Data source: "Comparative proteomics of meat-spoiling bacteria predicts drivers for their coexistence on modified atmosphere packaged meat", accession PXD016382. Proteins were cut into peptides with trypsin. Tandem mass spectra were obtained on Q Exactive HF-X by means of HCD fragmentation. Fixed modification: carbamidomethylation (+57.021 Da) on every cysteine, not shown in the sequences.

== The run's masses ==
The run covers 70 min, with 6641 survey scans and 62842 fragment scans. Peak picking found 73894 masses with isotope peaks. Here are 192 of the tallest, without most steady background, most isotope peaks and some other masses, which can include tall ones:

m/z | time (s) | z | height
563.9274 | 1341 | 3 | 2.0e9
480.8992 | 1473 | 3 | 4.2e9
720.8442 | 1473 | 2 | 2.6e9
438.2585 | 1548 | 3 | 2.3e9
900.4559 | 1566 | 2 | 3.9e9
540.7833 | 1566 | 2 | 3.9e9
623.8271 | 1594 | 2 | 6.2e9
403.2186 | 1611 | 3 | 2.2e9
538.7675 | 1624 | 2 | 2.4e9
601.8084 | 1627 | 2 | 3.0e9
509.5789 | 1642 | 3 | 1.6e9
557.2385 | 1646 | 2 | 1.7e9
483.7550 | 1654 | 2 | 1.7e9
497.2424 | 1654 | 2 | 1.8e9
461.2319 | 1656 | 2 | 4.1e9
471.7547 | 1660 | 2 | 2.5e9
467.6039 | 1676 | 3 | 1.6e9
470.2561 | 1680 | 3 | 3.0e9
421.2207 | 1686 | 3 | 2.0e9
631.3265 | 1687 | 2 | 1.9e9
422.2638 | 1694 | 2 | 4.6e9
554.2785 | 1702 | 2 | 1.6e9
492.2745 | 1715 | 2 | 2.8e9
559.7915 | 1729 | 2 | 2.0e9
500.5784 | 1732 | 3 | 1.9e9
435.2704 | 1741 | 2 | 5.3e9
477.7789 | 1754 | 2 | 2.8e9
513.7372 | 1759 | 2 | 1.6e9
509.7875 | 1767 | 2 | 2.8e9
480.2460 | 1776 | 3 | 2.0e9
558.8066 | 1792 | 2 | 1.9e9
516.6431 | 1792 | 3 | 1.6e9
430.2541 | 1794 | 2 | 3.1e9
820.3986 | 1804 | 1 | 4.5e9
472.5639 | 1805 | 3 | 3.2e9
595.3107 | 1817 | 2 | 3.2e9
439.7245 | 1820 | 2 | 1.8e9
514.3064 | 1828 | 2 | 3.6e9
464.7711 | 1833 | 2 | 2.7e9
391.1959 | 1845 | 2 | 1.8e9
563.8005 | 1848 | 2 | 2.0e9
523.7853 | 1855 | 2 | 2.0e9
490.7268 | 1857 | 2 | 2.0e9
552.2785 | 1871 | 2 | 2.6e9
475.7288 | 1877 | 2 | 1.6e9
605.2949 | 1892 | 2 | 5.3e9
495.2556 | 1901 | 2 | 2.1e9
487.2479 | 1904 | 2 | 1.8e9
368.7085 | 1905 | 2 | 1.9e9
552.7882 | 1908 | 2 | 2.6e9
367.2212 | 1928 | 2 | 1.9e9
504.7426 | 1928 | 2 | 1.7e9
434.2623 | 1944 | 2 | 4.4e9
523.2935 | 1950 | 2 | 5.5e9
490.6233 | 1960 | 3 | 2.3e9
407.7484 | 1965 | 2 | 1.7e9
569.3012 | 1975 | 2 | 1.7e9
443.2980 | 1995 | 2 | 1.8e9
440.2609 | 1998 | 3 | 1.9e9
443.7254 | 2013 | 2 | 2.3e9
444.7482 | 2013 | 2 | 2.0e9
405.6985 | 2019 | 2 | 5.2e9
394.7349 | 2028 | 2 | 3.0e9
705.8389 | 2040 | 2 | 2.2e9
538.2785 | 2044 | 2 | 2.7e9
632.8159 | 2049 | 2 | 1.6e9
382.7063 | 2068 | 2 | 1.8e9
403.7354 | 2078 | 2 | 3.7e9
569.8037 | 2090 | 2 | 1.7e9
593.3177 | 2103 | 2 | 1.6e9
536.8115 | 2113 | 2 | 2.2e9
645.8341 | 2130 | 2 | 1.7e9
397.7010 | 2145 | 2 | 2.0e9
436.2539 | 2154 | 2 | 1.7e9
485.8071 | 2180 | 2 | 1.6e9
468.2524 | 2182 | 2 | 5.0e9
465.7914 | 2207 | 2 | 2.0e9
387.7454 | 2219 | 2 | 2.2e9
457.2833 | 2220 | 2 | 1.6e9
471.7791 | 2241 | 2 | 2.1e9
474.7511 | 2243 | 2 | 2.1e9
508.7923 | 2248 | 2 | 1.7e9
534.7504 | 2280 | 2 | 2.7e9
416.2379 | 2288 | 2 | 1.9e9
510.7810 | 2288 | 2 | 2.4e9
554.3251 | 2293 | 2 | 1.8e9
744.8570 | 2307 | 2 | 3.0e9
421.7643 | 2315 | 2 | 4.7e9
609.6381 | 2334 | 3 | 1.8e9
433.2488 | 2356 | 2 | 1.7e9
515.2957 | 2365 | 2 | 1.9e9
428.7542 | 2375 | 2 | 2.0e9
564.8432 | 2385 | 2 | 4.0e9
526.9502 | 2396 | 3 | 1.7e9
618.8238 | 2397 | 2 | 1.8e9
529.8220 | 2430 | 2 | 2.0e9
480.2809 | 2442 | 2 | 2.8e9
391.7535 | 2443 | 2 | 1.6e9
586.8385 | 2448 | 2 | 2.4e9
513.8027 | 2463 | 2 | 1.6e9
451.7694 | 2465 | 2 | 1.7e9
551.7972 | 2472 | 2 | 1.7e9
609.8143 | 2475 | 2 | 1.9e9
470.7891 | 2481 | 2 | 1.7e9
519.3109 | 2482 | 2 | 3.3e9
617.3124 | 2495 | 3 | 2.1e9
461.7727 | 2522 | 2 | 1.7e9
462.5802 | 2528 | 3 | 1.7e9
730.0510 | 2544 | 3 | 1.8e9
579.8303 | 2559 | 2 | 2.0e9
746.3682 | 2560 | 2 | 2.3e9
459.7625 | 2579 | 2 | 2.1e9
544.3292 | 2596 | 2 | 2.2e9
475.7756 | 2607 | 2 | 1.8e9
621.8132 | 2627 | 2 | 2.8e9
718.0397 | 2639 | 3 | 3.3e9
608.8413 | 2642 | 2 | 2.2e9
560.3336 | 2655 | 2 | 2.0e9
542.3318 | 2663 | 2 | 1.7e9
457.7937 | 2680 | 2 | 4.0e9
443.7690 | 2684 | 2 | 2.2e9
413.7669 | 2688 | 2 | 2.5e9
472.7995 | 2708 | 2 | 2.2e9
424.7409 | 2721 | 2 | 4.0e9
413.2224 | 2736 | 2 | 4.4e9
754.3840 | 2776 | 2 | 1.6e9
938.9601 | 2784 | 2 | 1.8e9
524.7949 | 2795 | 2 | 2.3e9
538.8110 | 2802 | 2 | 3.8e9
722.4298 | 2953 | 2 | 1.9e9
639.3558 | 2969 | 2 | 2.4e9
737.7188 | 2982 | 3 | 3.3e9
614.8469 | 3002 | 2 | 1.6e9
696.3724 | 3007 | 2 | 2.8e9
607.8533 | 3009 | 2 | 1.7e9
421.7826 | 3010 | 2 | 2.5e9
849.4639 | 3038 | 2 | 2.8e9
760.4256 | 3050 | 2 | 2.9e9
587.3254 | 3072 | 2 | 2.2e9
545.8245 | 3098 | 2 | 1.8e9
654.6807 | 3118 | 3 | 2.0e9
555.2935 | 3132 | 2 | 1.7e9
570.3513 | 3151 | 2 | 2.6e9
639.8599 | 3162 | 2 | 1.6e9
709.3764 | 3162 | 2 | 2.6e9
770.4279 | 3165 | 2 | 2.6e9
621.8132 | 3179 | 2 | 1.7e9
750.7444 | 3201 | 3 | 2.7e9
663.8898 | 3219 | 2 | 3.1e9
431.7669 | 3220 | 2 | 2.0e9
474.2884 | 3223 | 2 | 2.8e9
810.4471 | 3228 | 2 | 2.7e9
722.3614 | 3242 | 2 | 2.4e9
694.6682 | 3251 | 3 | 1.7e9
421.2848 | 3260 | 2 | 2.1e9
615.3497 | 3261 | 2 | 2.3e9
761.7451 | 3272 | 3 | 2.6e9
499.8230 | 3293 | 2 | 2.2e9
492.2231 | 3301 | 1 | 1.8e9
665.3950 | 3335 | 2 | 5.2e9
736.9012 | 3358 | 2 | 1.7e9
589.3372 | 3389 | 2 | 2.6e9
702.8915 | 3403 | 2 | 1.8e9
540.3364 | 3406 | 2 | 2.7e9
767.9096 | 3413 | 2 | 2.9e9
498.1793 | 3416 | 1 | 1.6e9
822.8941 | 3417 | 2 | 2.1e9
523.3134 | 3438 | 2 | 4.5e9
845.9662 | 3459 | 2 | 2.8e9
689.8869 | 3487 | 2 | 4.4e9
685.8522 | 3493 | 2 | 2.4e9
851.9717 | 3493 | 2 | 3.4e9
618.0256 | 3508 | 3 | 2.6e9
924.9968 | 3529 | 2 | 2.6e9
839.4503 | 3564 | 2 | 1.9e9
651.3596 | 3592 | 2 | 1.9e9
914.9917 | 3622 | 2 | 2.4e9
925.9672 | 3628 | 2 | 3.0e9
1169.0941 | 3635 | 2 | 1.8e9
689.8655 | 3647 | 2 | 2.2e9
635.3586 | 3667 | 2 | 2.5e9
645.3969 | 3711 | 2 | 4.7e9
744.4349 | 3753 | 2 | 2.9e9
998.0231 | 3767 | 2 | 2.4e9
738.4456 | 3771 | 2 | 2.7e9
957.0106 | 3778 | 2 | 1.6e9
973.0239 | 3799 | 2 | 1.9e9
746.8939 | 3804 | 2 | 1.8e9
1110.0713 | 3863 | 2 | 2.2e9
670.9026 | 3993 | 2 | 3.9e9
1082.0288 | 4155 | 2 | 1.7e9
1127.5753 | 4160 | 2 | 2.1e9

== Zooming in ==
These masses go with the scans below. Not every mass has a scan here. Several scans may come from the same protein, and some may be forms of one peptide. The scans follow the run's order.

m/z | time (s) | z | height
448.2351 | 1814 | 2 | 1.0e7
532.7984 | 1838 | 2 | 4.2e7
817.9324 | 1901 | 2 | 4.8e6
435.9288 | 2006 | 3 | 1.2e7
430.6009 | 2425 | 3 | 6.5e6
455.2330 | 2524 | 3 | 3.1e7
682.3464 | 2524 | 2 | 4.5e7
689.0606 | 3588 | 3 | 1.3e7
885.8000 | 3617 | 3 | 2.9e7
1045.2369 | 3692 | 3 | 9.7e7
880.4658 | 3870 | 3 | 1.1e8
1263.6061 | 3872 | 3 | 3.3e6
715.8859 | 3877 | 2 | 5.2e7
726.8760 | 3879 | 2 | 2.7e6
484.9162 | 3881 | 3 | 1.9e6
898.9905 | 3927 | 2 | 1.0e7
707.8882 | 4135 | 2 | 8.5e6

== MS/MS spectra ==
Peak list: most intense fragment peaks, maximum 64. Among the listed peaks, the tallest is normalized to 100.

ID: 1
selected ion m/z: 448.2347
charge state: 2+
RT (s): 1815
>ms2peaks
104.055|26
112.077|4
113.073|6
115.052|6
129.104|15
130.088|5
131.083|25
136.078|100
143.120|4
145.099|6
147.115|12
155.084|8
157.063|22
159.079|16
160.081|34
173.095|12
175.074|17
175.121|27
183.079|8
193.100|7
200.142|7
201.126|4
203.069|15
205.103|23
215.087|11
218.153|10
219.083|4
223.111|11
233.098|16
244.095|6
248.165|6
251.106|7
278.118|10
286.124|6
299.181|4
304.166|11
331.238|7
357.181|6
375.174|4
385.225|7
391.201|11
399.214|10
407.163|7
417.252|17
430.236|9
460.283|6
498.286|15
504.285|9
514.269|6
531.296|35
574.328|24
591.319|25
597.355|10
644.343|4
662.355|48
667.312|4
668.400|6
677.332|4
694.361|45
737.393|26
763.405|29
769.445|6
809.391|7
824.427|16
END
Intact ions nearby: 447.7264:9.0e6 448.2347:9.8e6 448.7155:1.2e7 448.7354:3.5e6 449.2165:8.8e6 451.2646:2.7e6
Best hit: ASYNELAK
Estimated confidence: 99%
Explained peaks: 129.10 (y(1)-H2O), 130.09 (y(1)-NH3), 131.08 (a(2)), 136.08 (imm. Y), 147.12 (y(1)), 159.08 (b(2)), 200.14 (y(2)-H2O), 201.13 (y(2)-NH3), 218.15 (y(2)), 331.24 (y(3)), 357.18 (int. NEL), 407.16 (int. YNE), 460.28 (y(4)), 574.33 (y(5)), 737.39 (y(6)), 824.43 (y(7))

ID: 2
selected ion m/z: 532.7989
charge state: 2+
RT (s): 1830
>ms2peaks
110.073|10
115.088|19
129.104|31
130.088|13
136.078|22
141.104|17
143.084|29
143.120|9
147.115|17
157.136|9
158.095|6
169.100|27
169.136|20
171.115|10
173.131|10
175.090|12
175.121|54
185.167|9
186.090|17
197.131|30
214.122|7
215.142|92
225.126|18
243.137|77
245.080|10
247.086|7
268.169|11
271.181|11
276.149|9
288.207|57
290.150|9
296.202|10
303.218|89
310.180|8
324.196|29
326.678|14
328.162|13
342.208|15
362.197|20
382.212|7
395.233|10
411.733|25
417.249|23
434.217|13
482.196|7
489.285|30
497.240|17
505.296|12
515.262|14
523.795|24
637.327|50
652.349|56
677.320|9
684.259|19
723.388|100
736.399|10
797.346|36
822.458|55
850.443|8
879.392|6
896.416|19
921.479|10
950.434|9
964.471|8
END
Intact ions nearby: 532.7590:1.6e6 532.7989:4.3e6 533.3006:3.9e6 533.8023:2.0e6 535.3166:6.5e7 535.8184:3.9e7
Best hit: ELVAYADKR
Estimated confidence: 99%
Explained peaks: 136.08 (imm. Y), 143.12 (int. VA-CO), 158.10 (y(1)-NH3), 171.12 (int. VA), 175.12 (y(1)), 215.14 (a(2)), 225.13 (b(2)-H2O), 243.14 (b(2)), 303.22 (y(2)), 324.20 (b(3)-H2O), 326.68 (y(5)++), 342.21 (b(3)), 362.20 (y(6)++), 395.23 (b(4)-H2O), 411.73 (y(7)++), 489.29 (y(4)), 523.80 (precursor-H2O++), 652.35 (y(5)), 723.39 (y(6)), 822.46 (y(7))

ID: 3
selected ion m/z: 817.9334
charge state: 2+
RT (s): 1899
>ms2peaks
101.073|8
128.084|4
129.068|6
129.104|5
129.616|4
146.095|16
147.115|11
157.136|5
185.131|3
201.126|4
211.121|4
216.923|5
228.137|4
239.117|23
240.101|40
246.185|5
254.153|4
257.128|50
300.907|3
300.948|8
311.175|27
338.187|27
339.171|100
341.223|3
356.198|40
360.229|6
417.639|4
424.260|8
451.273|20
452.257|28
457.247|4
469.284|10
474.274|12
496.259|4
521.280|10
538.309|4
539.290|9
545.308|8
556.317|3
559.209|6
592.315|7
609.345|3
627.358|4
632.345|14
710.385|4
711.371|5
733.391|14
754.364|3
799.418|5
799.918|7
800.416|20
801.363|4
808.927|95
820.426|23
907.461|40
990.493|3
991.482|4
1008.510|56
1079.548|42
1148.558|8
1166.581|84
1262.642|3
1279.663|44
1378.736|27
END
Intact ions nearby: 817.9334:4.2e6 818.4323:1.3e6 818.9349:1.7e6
Best hit: QQVLSATSSTSANNVK
Estimated confidence: 99%
Explained peaks: 101.07 (a(1)), 129.10 (y(1)-H2O), 147.12 (y(1)), 201.13 (int. LS), 228.14 (int. QV), 239.12 (b(2)-H2O), 240.10 (b(2)-NH3), 246.19 (y(2)), 257.13 (b(2)), 338.19 (b(3)-H2O), 339.17 (b(3)-NH3), 341.22 (int. QVL), 356.20 (b(3)), 360.23 (y(3)), 451.27 (b(4)-H2O), 452.26 (b(4)-NH3), 457.25 (y(4)-NH3), 469.28 (b(4)), 474.27 (y(4)), 538.31 (b(5)-H2O), 539.29 (b(5)-NH3), 545.31 (y(5)), 556.32 (b(5)), 609.35 (b(6)-H2O), 627.36 (b(6)), 632.35 (y(6)), 711.37 (b(7)-NH3), 733.39 (y(7)), 808.93 (precursor-H2O++), 820.43 (y(8)), 907.46 (y(9)), 990.49 (y(10)-H2O), 991.48 (y(10)-NH3), 1008.51 (y(10)), 1079.55 (y(11)), 1166.58 (y(12)), 1262.64 (y(13)-NH3), 1279.66 (y(13)), 1378.74 (y(14))

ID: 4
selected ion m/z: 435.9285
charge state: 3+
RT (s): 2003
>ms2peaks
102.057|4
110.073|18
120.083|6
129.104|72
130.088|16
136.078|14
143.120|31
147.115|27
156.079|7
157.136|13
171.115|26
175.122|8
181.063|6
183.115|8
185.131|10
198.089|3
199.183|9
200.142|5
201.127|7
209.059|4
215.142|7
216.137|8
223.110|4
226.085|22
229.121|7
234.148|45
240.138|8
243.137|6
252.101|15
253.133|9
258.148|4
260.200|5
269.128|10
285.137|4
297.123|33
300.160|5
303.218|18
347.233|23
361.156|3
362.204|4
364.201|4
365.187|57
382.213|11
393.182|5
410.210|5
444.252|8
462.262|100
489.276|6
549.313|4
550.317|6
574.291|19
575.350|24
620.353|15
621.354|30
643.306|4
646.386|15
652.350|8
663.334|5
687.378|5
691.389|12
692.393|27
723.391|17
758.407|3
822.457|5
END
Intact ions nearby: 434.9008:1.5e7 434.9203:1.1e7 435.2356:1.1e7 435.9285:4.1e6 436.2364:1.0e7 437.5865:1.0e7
Against scan 2, the neutral mass is about 241.18 Da heavier. Recurring here: scan 2's y(1), y(2), y(5), y(6) and y(7).
Best hit: LKELVAYADKR
Estimated confidence: 90%
Explained peaks: 102.06 (imm. E), 136.08 (imm. Y), 175.12 (y(1)), 234.15 (b(4)-NH3++), 303.22 (y(2)), 652.35 (y(5)), 723.39 (y(6)), 822.46 (y(7))

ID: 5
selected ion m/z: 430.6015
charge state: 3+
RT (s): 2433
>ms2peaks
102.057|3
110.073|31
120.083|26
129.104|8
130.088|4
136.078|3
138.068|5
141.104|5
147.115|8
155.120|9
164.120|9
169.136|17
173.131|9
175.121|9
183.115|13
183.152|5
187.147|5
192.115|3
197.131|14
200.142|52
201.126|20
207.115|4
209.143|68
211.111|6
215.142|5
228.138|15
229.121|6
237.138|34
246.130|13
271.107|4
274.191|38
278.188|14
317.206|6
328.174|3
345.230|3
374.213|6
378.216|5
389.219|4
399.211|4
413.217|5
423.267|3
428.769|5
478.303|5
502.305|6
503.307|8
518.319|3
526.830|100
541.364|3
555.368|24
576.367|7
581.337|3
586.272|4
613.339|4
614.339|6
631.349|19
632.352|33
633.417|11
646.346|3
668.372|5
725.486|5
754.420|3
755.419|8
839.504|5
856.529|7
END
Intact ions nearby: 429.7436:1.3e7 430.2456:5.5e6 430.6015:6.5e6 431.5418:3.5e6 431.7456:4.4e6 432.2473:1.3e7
Best hit: HVPVMAIIRPR isolated at M+1
Estimated confidence: 99%
Explained peaks: 110.07 (imm. H), 175.12 (y(1)), 209.14 (a(2)), 237.14 (b(2)), 328.17 (int. PVM), 399.21 (int. PVMA), 428.77 (y(7)++), 478.30 (y(8)++), 518.32 (y(9)-NH3++), 526.83 (y(9)++), 541.36 (y(4)), 576.37 (y(10)++), 725.49 (y(6)), 839.50 (y(7)-NH3), 856.53 (y(7))

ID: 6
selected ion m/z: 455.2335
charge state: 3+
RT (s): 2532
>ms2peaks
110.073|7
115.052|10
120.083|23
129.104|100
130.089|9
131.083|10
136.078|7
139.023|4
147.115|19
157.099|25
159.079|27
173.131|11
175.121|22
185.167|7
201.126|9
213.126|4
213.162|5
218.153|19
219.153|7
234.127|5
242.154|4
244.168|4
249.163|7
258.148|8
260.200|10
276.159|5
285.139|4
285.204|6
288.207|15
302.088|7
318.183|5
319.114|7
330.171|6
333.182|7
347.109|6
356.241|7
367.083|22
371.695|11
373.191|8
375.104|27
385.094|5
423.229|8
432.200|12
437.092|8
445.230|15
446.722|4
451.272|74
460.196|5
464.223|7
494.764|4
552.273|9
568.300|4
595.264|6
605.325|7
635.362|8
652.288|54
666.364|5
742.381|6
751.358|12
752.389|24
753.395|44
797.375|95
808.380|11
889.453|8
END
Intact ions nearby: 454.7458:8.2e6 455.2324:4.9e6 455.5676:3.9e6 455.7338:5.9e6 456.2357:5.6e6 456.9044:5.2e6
Best hit: GGNFVFHDTELK
Estimated confidence: 90%
Explained peaks: 110.07 (imm. H), 115.05 (b(2)), 120.08 (imm. F), 129.10 (y(1)-H2O), 130.09 (y(1)-NH3), 147.12 (y(1)), 260.20 (y(2)), 371.70 (y(6)++), 445.23 (y(7)++), 494.76 (y(8)++), 568.30 (y(9)++), 605.33 (y(5)), 742.38 (y(6)), 889.45 (y(7))

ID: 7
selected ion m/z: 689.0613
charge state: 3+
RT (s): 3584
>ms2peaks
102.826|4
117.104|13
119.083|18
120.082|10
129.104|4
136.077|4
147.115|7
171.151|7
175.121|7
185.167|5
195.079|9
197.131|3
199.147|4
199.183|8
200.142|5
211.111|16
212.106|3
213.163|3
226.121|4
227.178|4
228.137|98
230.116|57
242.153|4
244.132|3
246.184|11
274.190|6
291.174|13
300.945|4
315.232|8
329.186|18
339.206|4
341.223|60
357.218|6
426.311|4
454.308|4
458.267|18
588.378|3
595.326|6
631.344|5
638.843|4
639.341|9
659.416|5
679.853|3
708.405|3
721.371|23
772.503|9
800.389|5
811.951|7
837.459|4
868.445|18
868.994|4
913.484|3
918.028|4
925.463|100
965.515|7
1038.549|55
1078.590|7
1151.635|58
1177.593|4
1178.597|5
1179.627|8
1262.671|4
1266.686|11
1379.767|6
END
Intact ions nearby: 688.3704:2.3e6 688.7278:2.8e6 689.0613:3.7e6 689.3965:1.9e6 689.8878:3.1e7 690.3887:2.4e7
Best hit: TQVIGSVISTLQELHPDVK isolated at M+1
Estimated confidence: 99%
Explained peaks: 129.10 (y(1)-H2O), 147.12 (y(1)), 212.11 (b(2)-H2O), 226.12 (int. GSV-H2O), 230.12 (b(2)), 244.13 (int. GSV), 246.18 (y(2)), 329.19 (b(3)), 341.22 (int. QVI), 357.22 (int. VIGS), 458.27 (y(4)), 595.33 (y(5)), 708.41 (y(6)), 811.95 (y(15)++), 837.46 (y(7)), 918.03 (y(17)++), 965.52 (y(8)), 1266.69 (y(11)), 1379.77 (y(12))

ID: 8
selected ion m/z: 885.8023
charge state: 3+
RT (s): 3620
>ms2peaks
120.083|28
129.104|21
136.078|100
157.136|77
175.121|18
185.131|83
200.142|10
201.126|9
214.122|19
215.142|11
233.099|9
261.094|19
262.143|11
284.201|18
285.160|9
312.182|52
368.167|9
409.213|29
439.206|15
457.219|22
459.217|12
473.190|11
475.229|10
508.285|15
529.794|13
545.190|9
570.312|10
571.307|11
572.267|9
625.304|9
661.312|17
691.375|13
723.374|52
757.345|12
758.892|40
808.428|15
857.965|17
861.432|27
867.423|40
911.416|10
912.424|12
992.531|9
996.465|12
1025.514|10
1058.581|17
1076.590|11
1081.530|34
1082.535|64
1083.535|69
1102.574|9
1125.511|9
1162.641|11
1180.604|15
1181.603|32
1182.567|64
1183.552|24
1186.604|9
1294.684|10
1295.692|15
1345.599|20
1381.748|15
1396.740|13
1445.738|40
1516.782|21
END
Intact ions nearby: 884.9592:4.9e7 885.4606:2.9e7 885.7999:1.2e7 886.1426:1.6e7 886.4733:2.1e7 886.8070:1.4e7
Best hit: AIVNADDEIVVAPVM(ox)QLSLSFDHR
Estimated confidence: 99%
Explained peaks: 120.08 (imm. F), 157.14 (a(2)), 175.12 (y(1)), 185.13 (b(2)), 284.20 (b(3)), 285.16 (int. VNA), 312.18 (y(2)), 661.31 (y(5)), 691.38 (y(12)-CH4SO++), 723.37 (y(12)++), 758.89 (y(13)++), 808.43 (y(14)++), 857.97 (y(15)++), 861.43 (y(7)), 1102.57 (y(9)), 1186.60 (y(21)++), 1381.75 (y(12)-CH4SO), 1445.74 (y(12)), 1516.78 (y(13))

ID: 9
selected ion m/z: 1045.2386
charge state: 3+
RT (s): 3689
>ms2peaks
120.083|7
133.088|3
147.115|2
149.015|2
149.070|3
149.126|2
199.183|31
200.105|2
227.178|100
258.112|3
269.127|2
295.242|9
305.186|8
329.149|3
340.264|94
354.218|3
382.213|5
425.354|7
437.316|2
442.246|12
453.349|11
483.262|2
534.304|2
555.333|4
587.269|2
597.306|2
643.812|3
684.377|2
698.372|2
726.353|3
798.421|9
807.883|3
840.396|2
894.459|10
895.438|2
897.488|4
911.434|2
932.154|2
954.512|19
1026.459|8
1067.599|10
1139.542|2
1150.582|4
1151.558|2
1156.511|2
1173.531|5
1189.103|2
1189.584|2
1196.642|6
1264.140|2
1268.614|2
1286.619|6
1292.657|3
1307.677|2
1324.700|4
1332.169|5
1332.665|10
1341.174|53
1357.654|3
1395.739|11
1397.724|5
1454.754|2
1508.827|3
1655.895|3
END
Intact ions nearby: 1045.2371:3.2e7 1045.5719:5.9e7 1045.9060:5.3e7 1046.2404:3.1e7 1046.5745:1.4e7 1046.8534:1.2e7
Best hit: IIILPGGGITNENADFIAQELGVNEIHGTK
Estimated confidence: 99%
Explained peaks: 120.08 (imm. F), 147.12 (y(1)), 199.18 (a(2)), 200.11 (int. AQ), 227.18 (b(2)), 258.11 (int. QE), 269.13 (int. PGGG), 305.19 (y(3)), 329.15 (int. AQE), 340.26 (b(3)), 382.21 (int. PGGGI), 425.35 (a(4)), 437.32 (int. IILP), 442.25 (y(4)), 453.35 (b(4)), 483.26 (int. PGGGIT), 534.30 (y(10)++), 555.33 (y(5)), 684.38 (y(6)), 698.37 (y(13)++), 798.42 (y(7)), 897.49 (y(8)), 932.15 (y(27)+++), 954.51 (y(9)), 1067.60 (y(10)), 1150.58 (y(21)++), 1196.64 (y(11)), 1264.14 (y(24)++), 1292.66 (y(25)++), 1307.68 (y(12)-NH3), 1324.70 (y(12)), 1332.17 (y(26)-H2O++), 1332.67 (y(26)-NH3++), 1341.17 (y(26)++), 1395.74 (y(13)), 1397.72 (y(27)++), 1508.83 (y(14)), 1655.90 (y(15))

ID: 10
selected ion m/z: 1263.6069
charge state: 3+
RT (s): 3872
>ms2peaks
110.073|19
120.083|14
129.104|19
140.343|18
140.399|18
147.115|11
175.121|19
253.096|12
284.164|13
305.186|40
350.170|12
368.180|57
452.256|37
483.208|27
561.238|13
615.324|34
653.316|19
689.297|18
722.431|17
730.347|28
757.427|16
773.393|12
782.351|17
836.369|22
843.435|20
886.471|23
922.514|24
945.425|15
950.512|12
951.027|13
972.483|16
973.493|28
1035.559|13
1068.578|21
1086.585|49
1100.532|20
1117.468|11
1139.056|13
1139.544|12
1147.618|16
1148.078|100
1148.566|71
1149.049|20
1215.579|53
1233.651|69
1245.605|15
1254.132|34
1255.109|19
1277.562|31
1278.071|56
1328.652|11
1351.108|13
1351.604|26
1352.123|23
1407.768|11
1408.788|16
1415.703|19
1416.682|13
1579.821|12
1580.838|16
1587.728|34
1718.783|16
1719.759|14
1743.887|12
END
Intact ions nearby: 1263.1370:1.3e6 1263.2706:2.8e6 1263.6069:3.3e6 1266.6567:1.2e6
Best hit: IKDTEGLESIFPDYGQQFMGDSIDQELDYFGTK isolated at M+2
Estimated confidence: 85%
Also possible: other (15%)
Explained peaks: 120.08 (imm. F), 129.10 (y(1)-H2O), 147.12 (y(1)), 305.19 (y(3)), 452.26 (y(4)), 561.24 (int. PDYGQ), 615.32 (y(5)), 689.30 (int. PDYGQQ), 730.35 (y(6)), 757.43 (b(7)), 843.44 (y(7)), 886.47 (b(8)), 972.48 (y(8)), 973.49 (b(9)), 1068.58 (b(10)-H2O), 1086.59 (b(10)), 1100.53 (y(9)), 1215.58 (y(10)), 1233.65 (b(11)), 1277.56 (y(22)++), 1278.07 (y(22)++ iso1), 1328.65 (y(11)), 1351.11 (y(23)++), 1351.60 (y(23)++ iso1), 1415.70 (y(12)), 1587.73 (y(14)), 1718.78 (y(15))

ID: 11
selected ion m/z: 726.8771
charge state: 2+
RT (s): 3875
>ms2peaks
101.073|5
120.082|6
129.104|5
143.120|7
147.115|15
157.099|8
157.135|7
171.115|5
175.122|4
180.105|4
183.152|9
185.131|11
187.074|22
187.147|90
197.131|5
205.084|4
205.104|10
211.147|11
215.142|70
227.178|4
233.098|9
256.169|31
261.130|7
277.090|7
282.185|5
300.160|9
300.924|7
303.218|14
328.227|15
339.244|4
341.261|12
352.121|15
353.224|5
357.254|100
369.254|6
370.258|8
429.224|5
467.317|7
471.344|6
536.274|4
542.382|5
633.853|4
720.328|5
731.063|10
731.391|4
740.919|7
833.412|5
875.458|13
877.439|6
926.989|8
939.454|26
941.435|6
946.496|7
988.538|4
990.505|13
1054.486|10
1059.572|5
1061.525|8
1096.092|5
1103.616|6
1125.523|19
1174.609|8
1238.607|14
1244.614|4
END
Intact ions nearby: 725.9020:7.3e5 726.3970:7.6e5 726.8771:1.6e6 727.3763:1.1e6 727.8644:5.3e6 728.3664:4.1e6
Best hit: TLLADPELLLM(ox)EG, carrying a sodium ion in place of a proton (+21.982 Da) at an undetermined site
Estimated confidence: 90%
Explained peaks: 187.07 (y(2)-H2O), 187.15 (a(2)), 197.13 (b(2)-H2O), 205.08 (y(2)), 215.14 (b(2)), 300.16 (int. LAD), 328.23 (b(3)), 352.12 (y(3)), 875.46 (b(8)), 939.45 (y(8)), 988.54 (b(9)), 1054.49 (y(9)), 1061.53 (y(10)-CH4SO), 1125.52 (y(10)), 1174.61 (y(11)-CH4SO), 1238.61 (y(11))

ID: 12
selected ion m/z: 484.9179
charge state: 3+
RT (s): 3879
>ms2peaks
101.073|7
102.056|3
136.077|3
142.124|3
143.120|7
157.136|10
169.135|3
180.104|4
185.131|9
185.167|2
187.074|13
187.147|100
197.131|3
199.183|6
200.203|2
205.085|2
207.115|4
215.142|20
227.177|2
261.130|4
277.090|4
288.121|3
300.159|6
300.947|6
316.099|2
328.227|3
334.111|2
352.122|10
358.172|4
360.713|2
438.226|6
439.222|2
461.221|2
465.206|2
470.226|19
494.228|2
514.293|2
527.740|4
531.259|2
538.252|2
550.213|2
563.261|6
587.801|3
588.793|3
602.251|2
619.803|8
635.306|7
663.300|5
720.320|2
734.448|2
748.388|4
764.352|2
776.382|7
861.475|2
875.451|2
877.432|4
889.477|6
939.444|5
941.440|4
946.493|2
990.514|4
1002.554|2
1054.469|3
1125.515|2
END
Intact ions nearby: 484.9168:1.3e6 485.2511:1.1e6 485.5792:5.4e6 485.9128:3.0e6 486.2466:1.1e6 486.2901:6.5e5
The same neutral mass as scan 11, at another charge and at about the same time. Shared peaks include scan 11's b(2), b(3), b(8), y(2), y(3), y(8), y(9) and y(10).
Best hit: TLLADPELLLM(ox)EG + a sodium ion in place of a proton (+21.982 Da) (site open)
Estimated confidence: 90%
Explained peaks: 102.06 (imm. E), 157.14 (int. LA-CO), 185.13 (int. LA), 187.07 (y(2)-H2O), 187.15 (a(2)), 197.13 (b(2)-H2O), 199.18 (int. LL-CO), 205.09 (y(2)), 215.14 (b(2)), 227.18 (int. LL), 261.13 (int. LM(ox)), 277.09 (int. M(ox)E), 288.12 (y(3)-CH4SO), 300.16 (int. LAD), 328.23 (b(3)), 334.11 (y(3)-H2O), 352.12 (y(3)), 465.21 (y(4)), 514.29 (b(5)), 875.45 (b(8)), 939.44 (y(8)), 1054.47 (y(9)), 1125.52 (y(10))

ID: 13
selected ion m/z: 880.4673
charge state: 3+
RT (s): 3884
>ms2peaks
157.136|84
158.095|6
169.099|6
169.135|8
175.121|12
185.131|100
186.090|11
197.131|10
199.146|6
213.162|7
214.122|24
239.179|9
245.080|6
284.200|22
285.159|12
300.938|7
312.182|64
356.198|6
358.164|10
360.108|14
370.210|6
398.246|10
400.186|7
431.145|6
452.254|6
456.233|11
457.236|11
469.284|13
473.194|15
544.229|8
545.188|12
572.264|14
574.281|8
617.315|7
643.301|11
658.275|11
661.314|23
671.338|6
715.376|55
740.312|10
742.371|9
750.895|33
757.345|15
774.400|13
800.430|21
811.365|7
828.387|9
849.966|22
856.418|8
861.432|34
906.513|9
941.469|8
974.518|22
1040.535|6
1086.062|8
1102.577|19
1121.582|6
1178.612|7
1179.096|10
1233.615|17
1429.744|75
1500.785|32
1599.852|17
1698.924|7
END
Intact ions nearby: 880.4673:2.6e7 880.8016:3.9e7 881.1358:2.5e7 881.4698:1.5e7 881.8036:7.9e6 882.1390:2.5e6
Against scan 8, this peptide measures about 16.00 Da lighter. Shared peaks include scan 8's b(2), b(3), y(1), y(2), y(5), y(7) and y(9). Moved by the same mass, divided by the ion's charge: scan 8's y(12) to 1429.74, y(12)++ to 715.38, y(13) to 1500.79, y(13)++ to 750.90, y(14)++ to 800.43.
Best hit: AIVNADDEIVVAPVMQLSLSFDHR
Estimated confidence: 99%
Explained peaks: 157.14 (a(2)), 158.10 (y(1)-NH3), 169.10 (int. AP), 169.14 (int. PV-CO), 175.12 (y(1)), 185.13 (b(2)), 186.09 (int. NA), 197.13 (int. PV), 199.15 (int. VV), 213.16 (int. IV), 214.12 (int. VN), 245.08 (int. DE), 284.20 (b(3)), 285.16 (int. VNA), 312.18 (y(2)), 358.16 (int. DEI), 360.11 (int. DDE), 398.25 (b(4)), 400.19 (int. VNAD), 431.15 (int. ADDE), 452.25 (b(5)-NH3), 456.23 (int. PVMQ), 457.24 (int. DEIV), 469.28 (b(5)), 473.19 (int. DDEI), 574.28 (y(4)), 617.32 (y(10)++), 643.30 (y(5)-H2O), 661.31 (y(5)), 715.38 (y(12)++), 750.90 (y(13)++), 774.40 (y(6)), 800.43 (y(14)++), 811.37 (b(8)-NH3), 828.39 (b(8)), 849.97 (y(15)++), 861.43 (y(7)), 906.51 (y(16)++), 941.47 (b(9)), 974.52 (y(8)), 1040.54 (b(10)), 1086.06 (y(19)++), 1102.58 (y(9)), 1121.58 (y(20)++), 1233.62 (y(10)), 1429.74 (y(12)), 1500.79 (y(13)), 1599.85 (y(14)), 1698.92 (y(15))

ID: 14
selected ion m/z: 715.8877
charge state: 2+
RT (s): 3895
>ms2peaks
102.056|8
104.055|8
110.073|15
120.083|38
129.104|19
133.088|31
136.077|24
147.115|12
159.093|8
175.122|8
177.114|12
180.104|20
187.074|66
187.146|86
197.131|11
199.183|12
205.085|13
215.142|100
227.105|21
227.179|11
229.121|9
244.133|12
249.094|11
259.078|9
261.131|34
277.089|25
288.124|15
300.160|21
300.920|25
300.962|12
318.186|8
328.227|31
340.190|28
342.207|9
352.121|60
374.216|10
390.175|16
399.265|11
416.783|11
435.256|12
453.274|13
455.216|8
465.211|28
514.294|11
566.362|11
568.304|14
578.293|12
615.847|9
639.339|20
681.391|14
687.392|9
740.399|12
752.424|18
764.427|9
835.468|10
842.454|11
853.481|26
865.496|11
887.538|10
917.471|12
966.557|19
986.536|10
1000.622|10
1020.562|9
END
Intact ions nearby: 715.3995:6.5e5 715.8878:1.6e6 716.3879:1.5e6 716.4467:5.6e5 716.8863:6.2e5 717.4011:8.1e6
Compared with scan 12, this peptide measures about 21.97 Da lighter. Shared peaks include scan 12's b(2), b(3), b(5), y(2), y(3) and y(4). Shifted by that mass: that scan's b(8) to 853.48, y(8) to 917.47.
Best hit: TLLADPELLLM(ox)EG
Estimated confidence: 99%
Explained peaks: 102.06 (imm. E), 104.06 (imm. M), 187.07 (y(2)-H2O), 187.15 (a(2)), 197.13 (b(2)-H2O), 205.09 (y(2)), 215.14 (b(2)), 288.12 (y(3)-CH4SO), 300.16 (int. LAD), 328.23 (b(3)), 340.19 (int. PEL), 352.12 (y(3)), 374.22 (int. LLM(ox)), 390.18 (int. LM(ox)E), 399.27 (b(4)), 453.27 (int. PELL), 455.22 (int. DPEL), 465.21 (y(4)), 514.29 (b(5)), 566.36 (int. PELLL), 578.29 (y(5)), 740.40 (b(7)), 835.47 (b(8)-H2O), 853.48 (b(8)), 917.47 (y(8)), 966.56 (b(9))

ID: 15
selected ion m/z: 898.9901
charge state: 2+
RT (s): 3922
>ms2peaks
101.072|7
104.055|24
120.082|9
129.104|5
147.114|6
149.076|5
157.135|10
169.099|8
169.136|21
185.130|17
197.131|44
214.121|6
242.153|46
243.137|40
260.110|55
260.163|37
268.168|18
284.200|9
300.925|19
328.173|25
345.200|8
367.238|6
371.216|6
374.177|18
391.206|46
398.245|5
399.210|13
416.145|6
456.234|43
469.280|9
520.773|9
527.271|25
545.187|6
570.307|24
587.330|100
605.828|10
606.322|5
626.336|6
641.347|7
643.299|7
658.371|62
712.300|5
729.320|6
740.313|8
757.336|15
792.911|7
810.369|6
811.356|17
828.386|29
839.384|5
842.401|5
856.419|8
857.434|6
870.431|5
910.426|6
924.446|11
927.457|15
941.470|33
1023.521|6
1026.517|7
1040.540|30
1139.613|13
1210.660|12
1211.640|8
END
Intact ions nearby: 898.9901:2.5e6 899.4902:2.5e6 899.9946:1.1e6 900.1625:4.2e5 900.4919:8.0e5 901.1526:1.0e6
Compared with scan 13, this peptide measures about 842.41 Da lighter. Shared peaks include scan 13's b(2), b(3), b(4), b(5), b(8), b(9) and b(10). Moved by the same mass: that scan's y(9) to 260.16 (y(2) here), y(10) to 391.21 (y(3) here), y(12) to 587.33 (y(5) here), y(13) to 658.37 (y(6) here).
Best hit: AIVNADDEIVVAPVMQL
Estimated confidence: 99%
Explained peaks: 101.07 (imm. Q), 104.06 (imm. M), 157.14 (a(2)), 169.10 (int. AP), 169.14 (int. PV-CO), 185.13 (b(2)), 197.13 (int. PV), 214.12 (int. VN), 242.15 (y(2)-H2O), 243.14 (y(2)-NH3), 260.11 (int. MQ), 260.16 (y(2)), 268.17 (int. VAP), 284.20 (b(3)), 328.17 (int. PVM), 367.24 (int. VVAP), 374.18 (y(3)-NH3), 391.21 (y(3)), 398.25 (b(4)), 399.21 (int. APVM), 416.15 (int. NADD), 456.23 (int. PVMQ), 469.28 (b(5)), 570.31 (y(5)-NH3), 587.33 (y(5)), 641.35 (y(6)-NH3), 658.37 (y(6)), 810.37 (b(8)-H2O), 811.36 (b(8)-NH3), 828.39 (b(8)), 924.45 (b(9)-NH3), 941.47 (b(9)), 1023.52 (b(10)-NH3), 1040.54 (b(10)), 1139.61 (b(11)), 1210.66 (b(12))

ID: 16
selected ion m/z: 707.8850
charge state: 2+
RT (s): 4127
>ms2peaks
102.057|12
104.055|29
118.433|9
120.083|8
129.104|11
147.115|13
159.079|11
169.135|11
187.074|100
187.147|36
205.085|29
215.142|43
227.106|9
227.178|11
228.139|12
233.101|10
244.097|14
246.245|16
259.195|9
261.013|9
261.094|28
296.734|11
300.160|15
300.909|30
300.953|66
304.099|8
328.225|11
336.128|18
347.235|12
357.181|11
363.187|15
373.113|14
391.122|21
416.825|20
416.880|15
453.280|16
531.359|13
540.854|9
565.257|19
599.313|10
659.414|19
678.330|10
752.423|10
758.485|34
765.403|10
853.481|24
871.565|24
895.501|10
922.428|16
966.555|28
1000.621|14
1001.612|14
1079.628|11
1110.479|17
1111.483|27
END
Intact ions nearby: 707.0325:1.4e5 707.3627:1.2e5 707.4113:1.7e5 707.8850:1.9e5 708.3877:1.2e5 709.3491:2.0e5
Relative to scan 14, the neutral mass is about 16.01 Da lighter. Shared peaks include scan 14's b(2), b(3), b(8) and y(2).
Best hit: TLLADPELLLMEG
Estimated confidence: 90%
Explained peaks: 102.06 (imm. E), 104.06 (imm. M), 187.07 (y(2)-H2O), 187.15 (a(2)), 205.09 (y(2)), 215.14 (b(2)), 300.16 (int. LAD), 328.23 (b(3)), 336.13 (y(3)), 453.28 (int. PELL), 853.48 (b(8))

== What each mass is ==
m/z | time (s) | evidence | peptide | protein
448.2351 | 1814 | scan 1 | ASYNELAK | ABC transporter permease (A0AAW9K4M8)
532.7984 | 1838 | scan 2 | ELVAYADKR | cutC
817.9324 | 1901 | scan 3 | QQVLSATSSTSANNVK | ABC transporter permease (A0AAW9K4M8)
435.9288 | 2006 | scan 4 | LKELVAYADKR | cutC
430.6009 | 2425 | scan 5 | HVPVMAIIRPR isolated at M+1 | cutC
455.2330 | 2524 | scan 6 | GGNFVFHDTELK | cutC
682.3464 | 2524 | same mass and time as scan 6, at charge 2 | GGNFVFHDTELK | cutC
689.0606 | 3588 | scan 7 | TQVIGSVISTLQELHPDVK isolated at M+1 | ABC transporter permease (A0AAW9K4M8)
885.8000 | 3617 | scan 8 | AIVNADDEIVVAPVM(ox)QLSLSFDHR | Dihydrolipoamide acetyltransferase component of pyruvate dehydrogenase complex (A0AAW9K7Y3)
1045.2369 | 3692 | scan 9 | IIILPGGGITNENADFIAQELGVNEIHGTK | cutC
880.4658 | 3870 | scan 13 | AIVNADDEIVVAPVMQLSLSFDHR | Dihydrolipoamide acetyltransferase component of pyruvate dehydrogenase complex (A0AAW9K7Y3)
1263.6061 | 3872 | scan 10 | IKDTEGLESIFPDYGQQFMGDSIDQELDYFGTK isolated at M+2 | ABC transporter permease (A0AAW9K4M8)
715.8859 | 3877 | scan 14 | TLLADPELLLM(ox)EG | Dihydrolipoamide acetyltransferase component of pyruvate dehydrogenase complex (A0AAW9K7Y3)
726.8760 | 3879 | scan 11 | TLLADPELLLM(ox)EG, carrying a sodium ion in place of a proton (+21.982 Da) at an undetermined site | Dihydrolipoamide acetyltransferase component of pyruvate dehydrogenase complex (A0AAW9K7Y3)
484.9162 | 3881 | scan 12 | TLLADPELLLM(ox)EG + a sodium ion in place of a proton (+21.982 Da) (site open) | Dihydrolipoamide acetyltransferase component of pyruvate dehydrogenase complex (A0AAW9K7Y3)
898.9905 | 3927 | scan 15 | AIVNADDEIVVAPVMQL | Dihydrolipoamide acetyltransferase component of pyruvate dehydrogenase complex (A0AAW9K7Y3)
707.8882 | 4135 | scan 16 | TLLADPELLLMEG | Dihydrolipoamide acetyltransferase component of pyruvate dehydrogenase complex (A0AAW9K7Y3)

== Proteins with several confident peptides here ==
- Scans 1, 3, 7 and 10: 4 peptides of ABC transporter permease (RAK27_06595, A0AAW9K4M8). These scans cover residues 46-61, 94-126, 223-230 and 248-266 of its 414 residues.
- Scans 2, 4, 5, 6 and 9: 5 peptides of PF03932 family protein CutC (cutC, A0AAW9JT84). These scans cover residues 54-76 and 168-208 of its 213 residues.
- Scans 8, 11, 12, 13, 14, 15 and 16: 3 peptides of Dihydrolipoamide acetyltransferase component of pyruvate dehydrogenase complex (RAK27_16750, A0AAW9K7Y3). These scans cover residues 491-514 and 530-542 of its 542 residues.